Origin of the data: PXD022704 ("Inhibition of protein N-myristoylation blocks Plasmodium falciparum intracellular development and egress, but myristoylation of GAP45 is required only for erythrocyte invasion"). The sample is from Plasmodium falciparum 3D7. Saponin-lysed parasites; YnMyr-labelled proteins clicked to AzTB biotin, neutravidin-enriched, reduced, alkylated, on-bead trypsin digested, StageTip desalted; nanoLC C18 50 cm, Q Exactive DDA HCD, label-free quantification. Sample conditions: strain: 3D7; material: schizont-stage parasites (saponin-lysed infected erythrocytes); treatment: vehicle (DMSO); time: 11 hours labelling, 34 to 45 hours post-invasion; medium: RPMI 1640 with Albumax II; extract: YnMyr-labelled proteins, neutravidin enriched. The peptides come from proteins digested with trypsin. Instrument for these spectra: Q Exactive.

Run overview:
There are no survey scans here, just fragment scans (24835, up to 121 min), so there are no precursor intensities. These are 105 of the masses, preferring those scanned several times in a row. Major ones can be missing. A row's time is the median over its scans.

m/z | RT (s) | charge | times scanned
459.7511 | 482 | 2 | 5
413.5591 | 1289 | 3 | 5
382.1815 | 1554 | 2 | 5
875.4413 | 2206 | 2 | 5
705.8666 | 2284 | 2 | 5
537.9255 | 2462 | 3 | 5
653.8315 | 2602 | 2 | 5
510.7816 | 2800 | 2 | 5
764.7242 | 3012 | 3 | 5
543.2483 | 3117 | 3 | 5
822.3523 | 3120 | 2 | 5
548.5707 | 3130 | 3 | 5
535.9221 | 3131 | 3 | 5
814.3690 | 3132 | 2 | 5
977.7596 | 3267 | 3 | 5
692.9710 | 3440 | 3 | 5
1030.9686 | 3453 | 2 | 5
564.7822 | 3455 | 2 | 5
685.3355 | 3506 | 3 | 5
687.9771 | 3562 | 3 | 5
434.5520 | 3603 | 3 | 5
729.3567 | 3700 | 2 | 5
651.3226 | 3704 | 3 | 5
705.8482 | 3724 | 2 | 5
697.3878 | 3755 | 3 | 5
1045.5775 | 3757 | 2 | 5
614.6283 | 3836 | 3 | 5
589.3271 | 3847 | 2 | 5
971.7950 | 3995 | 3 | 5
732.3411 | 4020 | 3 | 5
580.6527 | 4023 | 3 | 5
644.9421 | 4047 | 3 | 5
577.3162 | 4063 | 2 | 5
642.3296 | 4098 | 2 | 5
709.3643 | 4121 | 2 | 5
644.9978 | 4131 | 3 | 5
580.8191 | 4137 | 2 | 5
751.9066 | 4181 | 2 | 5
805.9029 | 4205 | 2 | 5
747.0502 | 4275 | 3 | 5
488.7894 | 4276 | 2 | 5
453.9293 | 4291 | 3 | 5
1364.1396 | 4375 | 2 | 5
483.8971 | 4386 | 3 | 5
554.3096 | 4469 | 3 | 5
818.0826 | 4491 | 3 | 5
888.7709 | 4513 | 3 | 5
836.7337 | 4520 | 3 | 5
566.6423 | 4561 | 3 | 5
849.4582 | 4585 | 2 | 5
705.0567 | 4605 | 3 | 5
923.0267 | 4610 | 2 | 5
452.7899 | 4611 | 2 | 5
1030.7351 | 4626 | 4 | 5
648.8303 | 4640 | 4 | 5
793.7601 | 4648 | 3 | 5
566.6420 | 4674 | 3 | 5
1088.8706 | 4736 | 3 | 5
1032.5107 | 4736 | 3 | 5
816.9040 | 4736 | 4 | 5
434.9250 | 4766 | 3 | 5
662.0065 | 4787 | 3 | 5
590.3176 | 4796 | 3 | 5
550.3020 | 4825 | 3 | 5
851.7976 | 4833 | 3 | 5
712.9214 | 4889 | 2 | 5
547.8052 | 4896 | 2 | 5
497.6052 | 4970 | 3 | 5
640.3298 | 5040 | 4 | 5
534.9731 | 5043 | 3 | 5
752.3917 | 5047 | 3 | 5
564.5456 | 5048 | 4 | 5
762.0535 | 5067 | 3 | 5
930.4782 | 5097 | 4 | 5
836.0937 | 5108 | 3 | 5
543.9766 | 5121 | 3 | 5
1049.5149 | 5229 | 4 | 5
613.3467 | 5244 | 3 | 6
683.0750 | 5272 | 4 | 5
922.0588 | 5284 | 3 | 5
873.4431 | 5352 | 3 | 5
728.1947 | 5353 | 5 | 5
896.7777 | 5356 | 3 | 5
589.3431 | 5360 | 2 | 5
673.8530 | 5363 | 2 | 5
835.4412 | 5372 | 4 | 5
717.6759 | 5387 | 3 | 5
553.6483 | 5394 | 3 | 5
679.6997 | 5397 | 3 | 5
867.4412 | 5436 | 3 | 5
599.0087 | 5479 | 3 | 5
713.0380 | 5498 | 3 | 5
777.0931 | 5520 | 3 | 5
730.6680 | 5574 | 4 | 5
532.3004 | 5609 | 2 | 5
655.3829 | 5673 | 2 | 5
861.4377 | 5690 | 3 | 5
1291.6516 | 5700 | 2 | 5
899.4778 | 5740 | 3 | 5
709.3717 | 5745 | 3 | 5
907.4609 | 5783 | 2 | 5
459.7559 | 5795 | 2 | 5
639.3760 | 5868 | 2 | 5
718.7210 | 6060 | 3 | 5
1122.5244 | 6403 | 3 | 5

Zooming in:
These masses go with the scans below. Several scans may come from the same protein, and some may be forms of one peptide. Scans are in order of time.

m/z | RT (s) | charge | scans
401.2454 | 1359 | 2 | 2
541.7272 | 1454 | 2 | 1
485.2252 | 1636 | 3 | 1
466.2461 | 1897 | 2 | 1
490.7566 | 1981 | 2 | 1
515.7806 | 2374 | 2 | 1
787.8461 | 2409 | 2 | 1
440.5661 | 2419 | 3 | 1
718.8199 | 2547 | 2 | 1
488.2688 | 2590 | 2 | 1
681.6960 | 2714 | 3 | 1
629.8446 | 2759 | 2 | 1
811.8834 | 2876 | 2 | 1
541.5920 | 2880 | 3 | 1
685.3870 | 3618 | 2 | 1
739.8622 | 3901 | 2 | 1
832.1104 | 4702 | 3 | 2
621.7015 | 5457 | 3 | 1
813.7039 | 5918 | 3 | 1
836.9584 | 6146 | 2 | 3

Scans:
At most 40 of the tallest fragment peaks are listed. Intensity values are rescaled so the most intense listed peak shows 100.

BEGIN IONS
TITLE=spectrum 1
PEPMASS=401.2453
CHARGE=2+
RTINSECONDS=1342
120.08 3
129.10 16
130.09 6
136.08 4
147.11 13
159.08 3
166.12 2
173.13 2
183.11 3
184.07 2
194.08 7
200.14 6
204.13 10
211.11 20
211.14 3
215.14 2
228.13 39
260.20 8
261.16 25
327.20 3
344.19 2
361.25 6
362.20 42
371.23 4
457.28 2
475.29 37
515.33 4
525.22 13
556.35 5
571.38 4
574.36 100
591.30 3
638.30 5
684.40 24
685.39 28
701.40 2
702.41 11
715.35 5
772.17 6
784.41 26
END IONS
Candidate peptides:
#1 VQVLTGGK	99%
Explained peaks: y1-H2O at 129.10 | y1-NH3 at 130.09 | y1 at 147.11 | internal TG at 159.08 | a2 at 200.14 | y2 at 204.13 | b2-NH3 at 211.11 | internal LT at 215.14 | b2 at 228.13 | y3 at 261.16 | b3 at 327.20 | y4-H2O at 344.19 | y4 at 362.20 | internal VLTG at 371.23 | y5-H2O at 457.28 | y5 at 475.29 | y6-H2O at 556.35 | y6 at 574.36 | y7-H2O at 684.40 | y7-NH3 at 685.39 | y7 at 702.41

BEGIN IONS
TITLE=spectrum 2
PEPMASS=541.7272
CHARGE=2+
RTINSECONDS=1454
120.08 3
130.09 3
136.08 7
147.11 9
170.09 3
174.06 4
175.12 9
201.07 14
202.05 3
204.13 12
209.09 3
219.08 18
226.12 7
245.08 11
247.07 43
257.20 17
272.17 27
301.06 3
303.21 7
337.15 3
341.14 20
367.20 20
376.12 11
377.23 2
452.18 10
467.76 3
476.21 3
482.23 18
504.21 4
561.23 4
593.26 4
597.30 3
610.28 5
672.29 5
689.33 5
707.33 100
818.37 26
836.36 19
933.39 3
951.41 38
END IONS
Candidate peptides:
#1 MDEPQDYGK	99%
Explained peaks: y1-NH3 at 130.09 | Y immonium at 136.08 | y1 at 147.11 | y2 at 204.13 | a2 at 219.08 | internal PQ at 226.12 | internal DE at 245.08 | b2 at 247.07 | internal PQD at 341.14 | y3 at 367.20 | b3 at 376.12 | y4 at 482.23 | internal PQDY at 504.21 | y5-NH3 at 593.26 | y5 at 610.28 | y6-H2O at 689.33 | y6 at 707.33 | y7-H2O at 818.37 | y8-H2O at 933.39 | y8 at 951.41

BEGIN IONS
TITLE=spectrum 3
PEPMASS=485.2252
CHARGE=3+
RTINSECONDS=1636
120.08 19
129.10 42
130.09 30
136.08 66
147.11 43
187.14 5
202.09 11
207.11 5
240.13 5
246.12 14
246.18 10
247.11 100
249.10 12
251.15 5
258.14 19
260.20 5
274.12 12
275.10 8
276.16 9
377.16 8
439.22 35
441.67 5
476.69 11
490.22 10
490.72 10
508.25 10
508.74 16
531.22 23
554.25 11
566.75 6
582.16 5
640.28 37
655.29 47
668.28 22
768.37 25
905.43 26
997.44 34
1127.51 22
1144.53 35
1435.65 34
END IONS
Candidate peptides:
#1 QYEQHLTDYEK	99%
Explained peaks: y1-H2O at 129.10 | y1-NH3 at 130.09 | Y immonium at 136.08 | y1 at 147.11 | internal HL at 251.15 | y2-H2O at 258.14 | b2-H2O at 274.12 | b2-NH3 at 275.10 | y2 at 276.16 | y3 at 439.22 | y8-H2O(2+) at 508.25 | y8-NH3(2+) at 508.74 | b4-H2O at 531.22 | y4 at 554.25 | y5 at 655.29 | b5-H2O at 668.28 | y6 at 768.37 | y7 at 905.43 | b8-H2O at 997.44 | y9-H2O at 1144.53

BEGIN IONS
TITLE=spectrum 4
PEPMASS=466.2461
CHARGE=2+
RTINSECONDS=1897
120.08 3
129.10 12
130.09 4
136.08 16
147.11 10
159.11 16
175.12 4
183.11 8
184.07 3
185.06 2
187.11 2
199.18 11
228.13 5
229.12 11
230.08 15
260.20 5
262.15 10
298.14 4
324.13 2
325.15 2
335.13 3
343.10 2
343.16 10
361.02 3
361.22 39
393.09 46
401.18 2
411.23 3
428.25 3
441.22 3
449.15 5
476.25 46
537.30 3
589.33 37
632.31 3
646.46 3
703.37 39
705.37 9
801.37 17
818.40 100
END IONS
Candidate peptides:
#1 LN(deam)NLDVSR	99%
Explained peaks: internal VS-CO at 159.11 | y1 at 175.12 | internal VS at 187.11 | internal NL at 228.13 | b2 at 229.12 | internal N(deam)N at 230.08 | y2 at 262.15 | b3-H2O at 325.15 | b3 at 343.16 | y3 at 361.22 | y4 at 476.25 | y5 at 589.33 | y6 at 703.37 | y7-NH3 at 801.37 | y7 at 818.40

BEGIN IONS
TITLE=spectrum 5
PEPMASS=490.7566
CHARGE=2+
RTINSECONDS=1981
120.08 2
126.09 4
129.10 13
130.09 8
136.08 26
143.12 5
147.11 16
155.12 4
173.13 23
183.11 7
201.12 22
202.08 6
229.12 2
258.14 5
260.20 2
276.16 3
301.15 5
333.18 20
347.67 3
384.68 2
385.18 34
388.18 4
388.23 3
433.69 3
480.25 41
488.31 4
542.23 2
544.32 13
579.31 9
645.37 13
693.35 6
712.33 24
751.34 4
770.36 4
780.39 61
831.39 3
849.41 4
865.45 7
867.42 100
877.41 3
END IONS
Candidate peptides:
#1 ISSNVFGEK	99%
Explained peaks: F immonium at 120.08 | y1-H2O at 129.10 | y1-NH3 at 130.09 | y1 at 147.11 | a2 at 173.13 | b2-H2O at 183.11 | b2 at 201.12 | internal SN at 202.08 | y2-H2O at 258.14 | y2 at 276.16 | internal SNV at 301.15 | y3 at 333.18 | internal SSNV at 388.18 | y4 at 480.25 | y5 at 579.31 | y6 at 693.35 | y7 at 780.39 | y8-H2O at 849.41 | y8 at 867.42

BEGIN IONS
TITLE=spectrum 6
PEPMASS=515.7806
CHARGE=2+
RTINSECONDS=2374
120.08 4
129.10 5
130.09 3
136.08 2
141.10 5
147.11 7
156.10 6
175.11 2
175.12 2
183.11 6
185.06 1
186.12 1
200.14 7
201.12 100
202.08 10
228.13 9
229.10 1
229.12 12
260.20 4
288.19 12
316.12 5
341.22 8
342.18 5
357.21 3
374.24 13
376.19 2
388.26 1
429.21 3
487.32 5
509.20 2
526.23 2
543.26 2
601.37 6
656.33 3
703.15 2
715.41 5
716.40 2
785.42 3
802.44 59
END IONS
Candidate peptides:
#1 DISNNINLK	99%
Explained peaks: y1-H2O at 129.10 | y1-NH3 at 130.09 | y1 at 147.11 | internal NI-CO at 200.14 | a2 at 201.12 | internal SN at 202.08 | internal NI at 228.13 | b2 at 229.12 | y2 at 260.20 | internal SNN at 316.12 | internal INL at 341.22 | internal NNI at 342.18 | y3-NH3 at 357.21 | y3 at 374.24 | internal ISNN at 429.21 | y4 at 487.32 | b5-H2O at 526.23 | y5 at 601.37 | y6 at 715.41 | y7-NH3 at 785.42 | y7 at 802.44

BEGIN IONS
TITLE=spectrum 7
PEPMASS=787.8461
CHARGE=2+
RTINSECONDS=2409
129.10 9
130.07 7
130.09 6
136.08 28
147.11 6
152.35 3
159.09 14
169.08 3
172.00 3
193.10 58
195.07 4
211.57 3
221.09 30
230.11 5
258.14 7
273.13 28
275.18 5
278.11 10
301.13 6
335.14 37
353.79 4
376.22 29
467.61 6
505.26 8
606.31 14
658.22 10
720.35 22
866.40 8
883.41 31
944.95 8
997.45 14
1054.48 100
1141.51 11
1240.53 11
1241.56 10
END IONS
Candidate peptides:
#1 GYNWGNYNTETQK	99%
Explained peaks: y1-H2O at 129.10 | y1-NH3 at 130.09 | Y immonium at 136.08 | y1 at 147.11 | W immonium at 159.09 | a2 at 193.10 | b2 at 221.09 | internal TQ at 230.11 | y2-NH3 at 258.14 | internal NW-CO at 273.13 | y2 at 275.18 | internal YN at 278.11 | internal NW at 301.13 | b3 at 335.14 | y3 at 376.22 | y4 at 505.26 | y5 at 606.31 | y6 at 720.35 | y7-NH3 at 866.40 | y7 at 883.41 | y8 at 997.45 | y9 at 1054.48

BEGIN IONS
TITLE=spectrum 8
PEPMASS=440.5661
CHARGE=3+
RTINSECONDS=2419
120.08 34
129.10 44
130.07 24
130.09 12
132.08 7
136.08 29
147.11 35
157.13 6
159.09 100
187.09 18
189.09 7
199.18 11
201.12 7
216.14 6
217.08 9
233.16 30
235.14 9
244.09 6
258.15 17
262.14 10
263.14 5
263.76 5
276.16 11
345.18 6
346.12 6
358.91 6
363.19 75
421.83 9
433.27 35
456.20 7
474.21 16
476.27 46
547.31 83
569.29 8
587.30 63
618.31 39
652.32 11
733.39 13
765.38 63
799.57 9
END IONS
Candidate peptides:
#1 KSEELWAISEK	99%
Explained peaks: y1-H2O at 129.10 | y1-NH3 at 130.09 | y1 at 147.11 | W immonium at 159.09 | internal SE-CO at 189.09 | internal IS at 201.12 | b2 at 216.14 | internal SE at 217.08 | y2-H2O at 258.15 | b3 at 345.18 | internal SEE at 346.12 | y3 at 363.19 | b4 at 474.21 | y4 at 476.27 | y5 at 547.31 | b5-H2O at 569.29 | b5 at 587.30 | y6 at 733.39

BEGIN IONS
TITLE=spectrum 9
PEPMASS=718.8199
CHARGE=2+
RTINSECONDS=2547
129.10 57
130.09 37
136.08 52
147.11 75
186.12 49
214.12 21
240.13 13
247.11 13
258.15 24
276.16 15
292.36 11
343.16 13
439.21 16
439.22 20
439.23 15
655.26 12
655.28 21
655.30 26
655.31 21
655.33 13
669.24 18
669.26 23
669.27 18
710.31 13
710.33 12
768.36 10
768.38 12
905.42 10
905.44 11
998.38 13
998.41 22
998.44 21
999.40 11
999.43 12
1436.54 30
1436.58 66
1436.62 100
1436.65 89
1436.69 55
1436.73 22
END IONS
Relative to scan 3, this peptide measures about 17.03 Da lighter. Recurring here: scan 3's y1, y2, y3, y5, y6 and y7.
Candidate peptides:
#1 (pyro)-QYEQHLTDYEK	99%
Explained peaks: y1-NH3 at 130.09 | Y immonium at 136.08 | y1 at 147.11 | a2 at 247.11 | y2-H2O at 258.15 | y2 at 276.16 | y3 at 439.22 | y5 at 655.30 | b5 at 669.26 | p-NH3(2+) at 710.31 | y6 at 768.38 | y7 at 905.44 | b8 at 998.41

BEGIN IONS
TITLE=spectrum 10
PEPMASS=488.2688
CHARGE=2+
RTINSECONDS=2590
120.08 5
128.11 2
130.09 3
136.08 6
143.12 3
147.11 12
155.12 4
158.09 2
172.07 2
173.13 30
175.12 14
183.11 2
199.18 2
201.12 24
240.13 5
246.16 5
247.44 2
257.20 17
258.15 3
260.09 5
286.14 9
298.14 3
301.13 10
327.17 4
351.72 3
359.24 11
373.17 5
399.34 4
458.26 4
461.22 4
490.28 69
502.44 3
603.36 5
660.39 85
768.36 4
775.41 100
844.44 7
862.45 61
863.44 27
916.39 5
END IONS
Candidate peptides:
#1 LSDGIMIAR	99%
Explained peaks: y1-NH3 at 158.09 | a2 at 173.13 | y1 at 175.12 | b2-H2O at 183.11 | b2 at 201.12 | y2 at 246.16 | internal SDG at 260.09 | internal DGI at 286.14 | b3-H2O at 298.14 | y3 at 359.24 | b4 at 373.17 | y4 at 490.28 | y5 at 603.36 | y6 at 660.39 | y7 at 775.41 | y8-H2O at 844.44 | y8 at 862.45

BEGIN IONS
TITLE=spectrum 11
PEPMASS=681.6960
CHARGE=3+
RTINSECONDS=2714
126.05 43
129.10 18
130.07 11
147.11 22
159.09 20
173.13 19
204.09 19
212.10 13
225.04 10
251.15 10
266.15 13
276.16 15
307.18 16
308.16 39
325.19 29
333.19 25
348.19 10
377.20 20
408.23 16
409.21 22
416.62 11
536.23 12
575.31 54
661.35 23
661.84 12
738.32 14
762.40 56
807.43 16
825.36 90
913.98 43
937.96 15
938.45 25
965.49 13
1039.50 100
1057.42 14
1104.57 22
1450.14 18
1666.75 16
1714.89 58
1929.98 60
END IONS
Candidate peptides:
#1 ISQTATSHLTQITGNLTEK	99%
Explained peaks: y1-H2O at 129.10 | y1 at 147.11 | a2 at 173.13 | y2 at 276.16 | y3 at 377.20 | y6 at 661.35 | y7 at 762.40 | y15(2+) at 807.43 | y18(2+) at 965.49 | y16 at 1714.89 | y18 at 1929.98

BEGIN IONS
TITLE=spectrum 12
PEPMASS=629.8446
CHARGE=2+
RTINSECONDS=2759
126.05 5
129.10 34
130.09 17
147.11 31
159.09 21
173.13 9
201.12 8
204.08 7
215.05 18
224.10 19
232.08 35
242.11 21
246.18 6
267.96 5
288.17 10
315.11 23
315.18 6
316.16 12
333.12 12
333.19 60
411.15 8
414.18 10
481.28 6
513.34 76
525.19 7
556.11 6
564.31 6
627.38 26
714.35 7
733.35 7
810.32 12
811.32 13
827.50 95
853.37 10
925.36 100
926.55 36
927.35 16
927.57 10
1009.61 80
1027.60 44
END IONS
Candidate peptides:
#1 AC(cam)TVSINPGLVK	99%
Explained peaks: y1-H2O at 129.10 | y1-NH3 at 130.09 | y1 at 147.11 | internal TV-CO at 173.13 | internal TV at 201.12 | a2 at 204.08 | b2 at 232.08 | y2 at 246.18 | b3-H2O at 315.11 | b3 at 333.12 | b4-H2O at 414.18 | y5 at 513.34 | y6 at 627.38 | y8 at 827.50 | y9 at 926.55 | y10-H2O at 1009.61 | y10 at 1027.60

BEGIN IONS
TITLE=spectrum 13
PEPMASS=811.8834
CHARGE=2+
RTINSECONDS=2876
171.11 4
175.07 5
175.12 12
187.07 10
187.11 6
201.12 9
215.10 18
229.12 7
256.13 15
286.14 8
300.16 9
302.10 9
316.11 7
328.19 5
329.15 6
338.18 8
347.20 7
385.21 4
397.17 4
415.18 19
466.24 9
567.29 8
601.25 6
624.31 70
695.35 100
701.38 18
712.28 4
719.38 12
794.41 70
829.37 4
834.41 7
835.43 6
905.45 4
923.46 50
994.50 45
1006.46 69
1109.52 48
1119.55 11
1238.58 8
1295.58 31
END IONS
Candidate peptides:
#1 VDLGEDAEVAGTQYR	99%
Explained peaks: internal LG at 171.11 | y1 at 175.12 | internal GE at 187.07 | a2 at 187.11 | internal DL-CO at 201.12 | b2 at 215.10 | internal DL at 229.12 | internal DLG at 286.14 | internal LGE at 300.16 | internal GED at 302.10 | internal EDA at 316.11 | b3 at 328.19 | y2 at 338.18 | b4 at 385.21 | internal DLGE at 415.18 | y3 at 466.24 | y4 at 567.29 | y5 at 624.31 | y6 at 695.35 | y7 at 794.41 | y8-H2O at 905.45 | y8 at 923.46 | y9 at 994.50 | y10 at 1109.52 | y11 at 1238.58 | y12 at 1295.58

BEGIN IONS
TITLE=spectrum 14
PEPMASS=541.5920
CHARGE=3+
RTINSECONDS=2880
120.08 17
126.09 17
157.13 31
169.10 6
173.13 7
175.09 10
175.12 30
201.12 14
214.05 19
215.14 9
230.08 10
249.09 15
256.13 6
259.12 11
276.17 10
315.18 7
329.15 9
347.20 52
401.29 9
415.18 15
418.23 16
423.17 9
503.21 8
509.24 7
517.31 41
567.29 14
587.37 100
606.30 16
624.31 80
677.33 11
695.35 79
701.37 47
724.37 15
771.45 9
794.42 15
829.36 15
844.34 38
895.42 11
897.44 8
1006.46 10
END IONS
Same neutral mass as scan 13, in a different charge state and at about the same time. Shared peaks include scan 13's y1, y4, y5, y6 and y7.
Candidate peptides:
#1 VDLGEDAEVAGTQYR	90%
Explained peaks: y1 at 175.12 | internal DLGE at 415.18 | y4 at 567.29 | y5-H2O at 606.30 | y5 at 624.31 | y6-H2O at 677.33 | y6 at 695.35 | y7 at 794.42 | b8 at 829.36

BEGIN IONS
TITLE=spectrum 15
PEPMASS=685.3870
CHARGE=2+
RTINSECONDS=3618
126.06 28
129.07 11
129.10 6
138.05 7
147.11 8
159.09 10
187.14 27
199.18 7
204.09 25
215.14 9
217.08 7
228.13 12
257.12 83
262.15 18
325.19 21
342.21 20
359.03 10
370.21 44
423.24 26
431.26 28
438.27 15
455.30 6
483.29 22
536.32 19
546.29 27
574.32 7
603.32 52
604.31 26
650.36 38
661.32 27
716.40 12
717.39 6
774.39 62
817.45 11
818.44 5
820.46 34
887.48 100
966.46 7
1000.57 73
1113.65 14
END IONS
Candidate peptides:
#1 AGQIILLDDGNLK	99%
Explained peaks: b2 at 129.07 | y1-H2O at 129.10 | y1 at 147.11 | internal NL at 228.13 | b3 at 257.12 | a4 at 342.21 | b4 at 370.21 | y4 at 431.26 | a5 at 455.30 | b5 at 483.29 | y5 at 546.29 | y6 at 661.32 | y7 at 774.39 | y8 at 887.48 | y9 at 1000.57 | y10 at 1113.65

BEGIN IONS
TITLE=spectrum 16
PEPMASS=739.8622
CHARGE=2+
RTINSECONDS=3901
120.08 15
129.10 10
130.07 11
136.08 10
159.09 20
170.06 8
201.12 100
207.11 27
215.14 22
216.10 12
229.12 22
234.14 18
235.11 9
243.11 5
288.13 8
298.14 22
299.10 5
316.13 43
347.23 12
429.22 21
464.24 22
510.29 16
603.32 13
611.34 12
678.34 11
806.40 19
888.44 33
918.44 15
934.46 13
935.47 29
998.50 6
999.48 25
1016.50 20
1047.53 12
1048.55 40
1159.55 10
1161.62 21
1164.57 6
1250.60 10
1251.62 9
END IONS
Candidate peptides:
#1 DISFQNYTYLSK	99%
Explained peaks: y1-H2O at 129.10 | Y immonium at 136.08 | a2 at 201.12 | internal SF-CO at 207.11 | b2 at 229.12 | y2 at 234.14 | internal SF at 235.11 | internal QN at 243.11 | b3-H2O at 298.14 | y3 at 347.23 | y4 at 510.29 | y5 at 611.34 | y7 at 888.44 | y8-H2O at 998.50 | y8-NH3 at 999.48 | y8 at 1016.50 | y10 at 1250.60
Apparently also in the isolation window: WELLQQVDTSTR (2+), giving b2 at 316.13 | b3 at 429.22 | y4 at 464.24 | y6 at 678.34 | y7 at 806.40 | y8 at 934.46

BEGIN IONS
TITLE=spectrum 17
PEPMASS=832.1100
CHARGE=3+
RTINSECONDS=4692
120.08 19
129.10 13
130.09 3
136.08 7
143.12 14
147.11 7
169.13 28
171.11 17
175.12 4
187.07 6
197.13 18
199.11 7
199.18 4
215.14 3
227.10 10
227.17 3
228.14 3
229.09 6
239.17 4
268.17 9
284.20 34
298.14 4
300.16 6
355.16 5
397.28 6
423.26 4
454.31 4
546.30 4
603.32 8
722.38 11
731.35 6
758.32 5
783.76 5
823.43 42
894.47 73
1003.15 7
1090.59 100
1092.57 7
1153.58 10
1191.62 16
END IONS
Candidate peptides:
#1 GIIIENSNTTFLTPVATGNQYLK	90%
Explained peaks: F immonium at 120.08 | y1-H2O at 129.10 | y1-NH3 at 130.09 | Y immonium at 136.08 | a2 at 143.12 | y1 at 147.11 | internal PV-CO at 169.13 | b2 at 171.11 | internal PV at 197.13 | internal TP at 199.11 | internal II-CO at 199.18 | internal LT at 215.14 | internal II at 227.17 | internal PVA at 268.17 | b3 at 284.20 | b4 at 397.28 | y3 at 423.26 | y6 at 722.38 | y7 at 823.43 | y8 at 894.47 | y10 at 1090.59 | y21-H2O(2+) at 1153.58 | y11 at 1191.62

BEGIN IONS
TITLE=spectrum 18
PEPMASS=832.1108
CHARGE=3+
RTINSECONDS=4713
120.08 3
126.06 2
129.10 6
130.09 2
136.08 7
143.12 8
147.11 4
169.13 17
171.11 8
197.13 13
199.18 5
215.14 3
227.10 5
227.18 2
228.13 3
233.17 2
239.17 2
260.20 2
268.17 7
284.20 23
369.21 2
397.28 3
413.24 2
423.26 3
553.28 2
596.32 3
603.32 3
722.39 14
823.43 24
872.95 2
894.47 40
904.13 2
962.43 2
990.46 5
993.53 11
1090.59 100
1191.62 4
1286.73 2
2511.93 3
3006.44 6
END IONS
Same precursor as scan 17 and at about the same time. Shared peaks include scan 17's b4, y1, y3, y6, y7, y8, y10 and y11.
Candidate peptides:
#1 GIIIENSNTTFLTPVATGNQYLK	99%
Explained peaks: y1-H2O at 129.10 | y1-NH3 at 130.09 | Y immonium at 136.08 | a2 at 143.12 | y1 at 147.11 | internal PV-CO at 169.13 | b2 at 171.11 | internal PV at 197.13 | internal II-CO at 199.18 | internal LT at 215.14 | internal II at 227.18 | y2 at 260.20 | internal PVA at 268.17 | b3 at 284.20 | internal TPVA at 369.21 | b4 at 397.28 | y3 at 423.26 | y11(2+) at 596.32 | y6 at 722.39 | y7 at 823.43 | y8 at 894.47 | y9 at 993.53 | y10 at 1090.59 | y11 at 1191.62 | y12-H2O at 1286.73

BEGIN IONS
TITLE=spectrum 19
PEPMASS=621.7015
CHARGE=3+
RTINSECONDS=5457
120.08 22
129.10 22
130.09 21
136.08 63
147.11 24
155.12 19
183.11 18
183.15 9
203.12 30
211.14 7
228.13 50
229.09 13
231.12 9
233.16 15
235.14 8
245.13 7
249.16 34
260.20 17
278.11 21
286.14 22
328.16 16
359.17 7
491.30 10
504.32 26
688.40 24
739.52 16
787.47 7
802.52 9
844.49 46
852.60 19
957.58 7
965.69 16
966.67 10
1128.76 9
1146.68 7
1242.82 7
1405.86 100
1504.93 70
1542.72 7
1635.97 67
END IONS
Candidate peptides:
#1 GAVMVYNYIIRPILLK	99%
Explained peaks: y1-H2O at 129.10 | y1-NH3 at 130.09 | Y immonium at 136.08 | y1 at 147.11 | internal PI-CO at 183.15 | internal VM-CO at 203.12 | internal PI at 211.14 | b3 at 228.13 | internal VM at 231.12 | y2 at 260.20 | internal YN at 278.11 | b4 at 359.17 | y6 at 739.52 | y7 at 852.60 | y8 at 965.69 | y11 at 1405.86 | y12 at 1504.93 | y13 at 1635.97

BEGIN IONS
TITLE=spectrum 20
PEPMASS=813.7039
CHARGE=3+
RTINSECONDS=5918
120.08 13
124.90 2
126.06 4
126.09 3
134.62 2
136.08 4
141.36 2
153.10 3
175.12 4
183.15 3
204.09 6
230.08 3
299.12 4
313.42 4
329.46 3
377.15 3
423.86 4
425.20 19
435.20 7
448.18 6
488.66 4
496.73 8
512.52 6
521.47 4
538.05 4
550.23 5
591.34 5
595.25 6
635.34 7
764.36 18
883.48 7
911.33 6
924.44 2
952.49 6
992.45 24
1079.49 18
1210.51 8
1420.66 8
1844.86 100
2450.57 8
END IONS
Candidate peptides:
#1 DGGFAFPPTEPLMSPMTLDEMR	99%
Explained peaks: F immonium at 120.08 | y1 at 175.12 | b3 at 230.08 | b4 at 377.15 | internal PPTE at 425.20 | y3 at 435.20 | b5 at 448.18 | y8(2+) at 496.73 | y4 at 550.23 | b6 at 595.25 | internal PPTEPL at 635.34 | y6 at 764.36 | y8 at 992.45 | y9 at 1079.49 | y10 at 1210.51 | y12 at 1420.66 | y16 at 1844.86

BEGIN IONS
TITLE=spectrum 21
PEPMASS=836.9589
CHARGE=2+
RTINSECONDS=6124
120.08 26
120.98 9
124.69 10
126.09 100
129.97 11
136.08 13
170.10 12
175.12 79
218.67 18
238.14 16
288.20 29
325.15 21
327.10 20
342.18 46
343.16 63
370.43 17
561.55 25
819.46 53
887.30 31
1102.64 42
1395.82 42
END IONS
Candidate peptides: no peptide assigned

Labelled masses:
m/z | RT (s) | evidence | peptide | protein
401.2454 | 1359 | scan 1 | VQVLTGGK | pyruvate kinase (Q8IJ37)
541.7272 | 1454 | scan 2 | MDEPQDYGK | Apical membrane antigen 1 (Q7KQK5)
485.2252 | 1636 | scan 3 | QYEQHLTDYEK | Apical membrane antigen 1 (Q7KQK5)
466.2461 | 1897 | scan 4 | LN(deam)NLDVSR | Protein YOP1, putative (O77388)
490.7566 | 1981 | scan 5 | ISSNVFGEK | Protein YOP1, putative (O77388)
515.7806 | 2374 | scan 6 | DISNNINLK | pyruvate kinase (Q8IJ37)
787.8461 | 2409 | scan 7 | GYNWGNYNTETQK | Apical membrane antigen 1 (Q7KQK5)
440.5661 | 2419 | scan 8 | KSEELWAISEK | Oxidoreductase, short-chain dehydrogenase family, putative (C6KT97)
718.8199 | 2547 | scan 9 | (pyro)-QYEQHLTDYEK | Apical membrane antigen 1 (Q7KQK5)
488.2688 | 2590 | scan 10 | LSDGIMIAR | pyruvate kinase (Q8IJ37)
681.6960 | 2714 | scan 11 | ISQTATSHLTQITGNLTEK | Protein YOP1, putative (O77388)
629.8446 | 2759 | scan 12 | AC(cam)TVSINPGLVK | Oxidoreductase, short-chain dehydrogenase family, putative (C6KT97)
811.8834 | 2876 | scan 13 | VDLGEDAEVAGTQYR | Apical membrane antigen 1 (Q7KQK5)
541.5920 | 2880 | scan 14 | VDLGEDAEVAGTQYR | Apical membrane antigen 1 (Q7KQK5)
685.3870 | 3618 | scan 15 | AGQIILLDDGNLK | pyruvate kinase (Q8IJ37)
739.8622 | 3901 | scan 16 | DISFQNYTYLSK | Apical membrane antigen 1 (Q7KQK5)
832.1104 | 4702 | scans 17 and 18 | GIIIENSNTTFLTPVATGNQYLK | Apical membrane antigen 1 (Q7KQK5)
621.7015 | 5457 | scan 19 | GAVMVYNYIIRPILLK | Protein YOP1, putative (O77388)
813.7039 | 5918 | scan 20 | DGGFAFPPTEPLMSPMTLDEMR | Apical membrane antigen 1 (Q7KQK5)
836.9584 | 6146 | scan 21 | unassigned | -

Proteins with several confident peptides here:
- Scans 1, 6, 10 and 15: 4 peptides of pyruvate kinase (PF3D7_1037100, Q8IJ37). These scans cover residues 221-233, 253-260, 463-471 and 632-640 of its 745 residues.
- Scans 2, 3, 7, 9, 13, 14, 16, 17, 18 and 20: 7 peptides of Apical membrane antigen 1 (PF3D7_1133400, Q7KQK5). These scans cover residues 129-143, 155-199, 281-292, 352-362, 396-408 and 579-587 of its 622 residues.
- Scans 4, 5, 11 and 19: 4 peptides of Protein YOP1, putative (PF3D7_0316700, O77388). These scans cover residues 26-42, 165-180 and 192-210 of its 221 residues.
- Scans 8 and 12: 2 peptides of Oxidoreductase, short-chain dehydrogenase family, putative (PF3D7_0626100, C6KT97). These scans cover residues 292-303 and 368-378 of its 383 residues.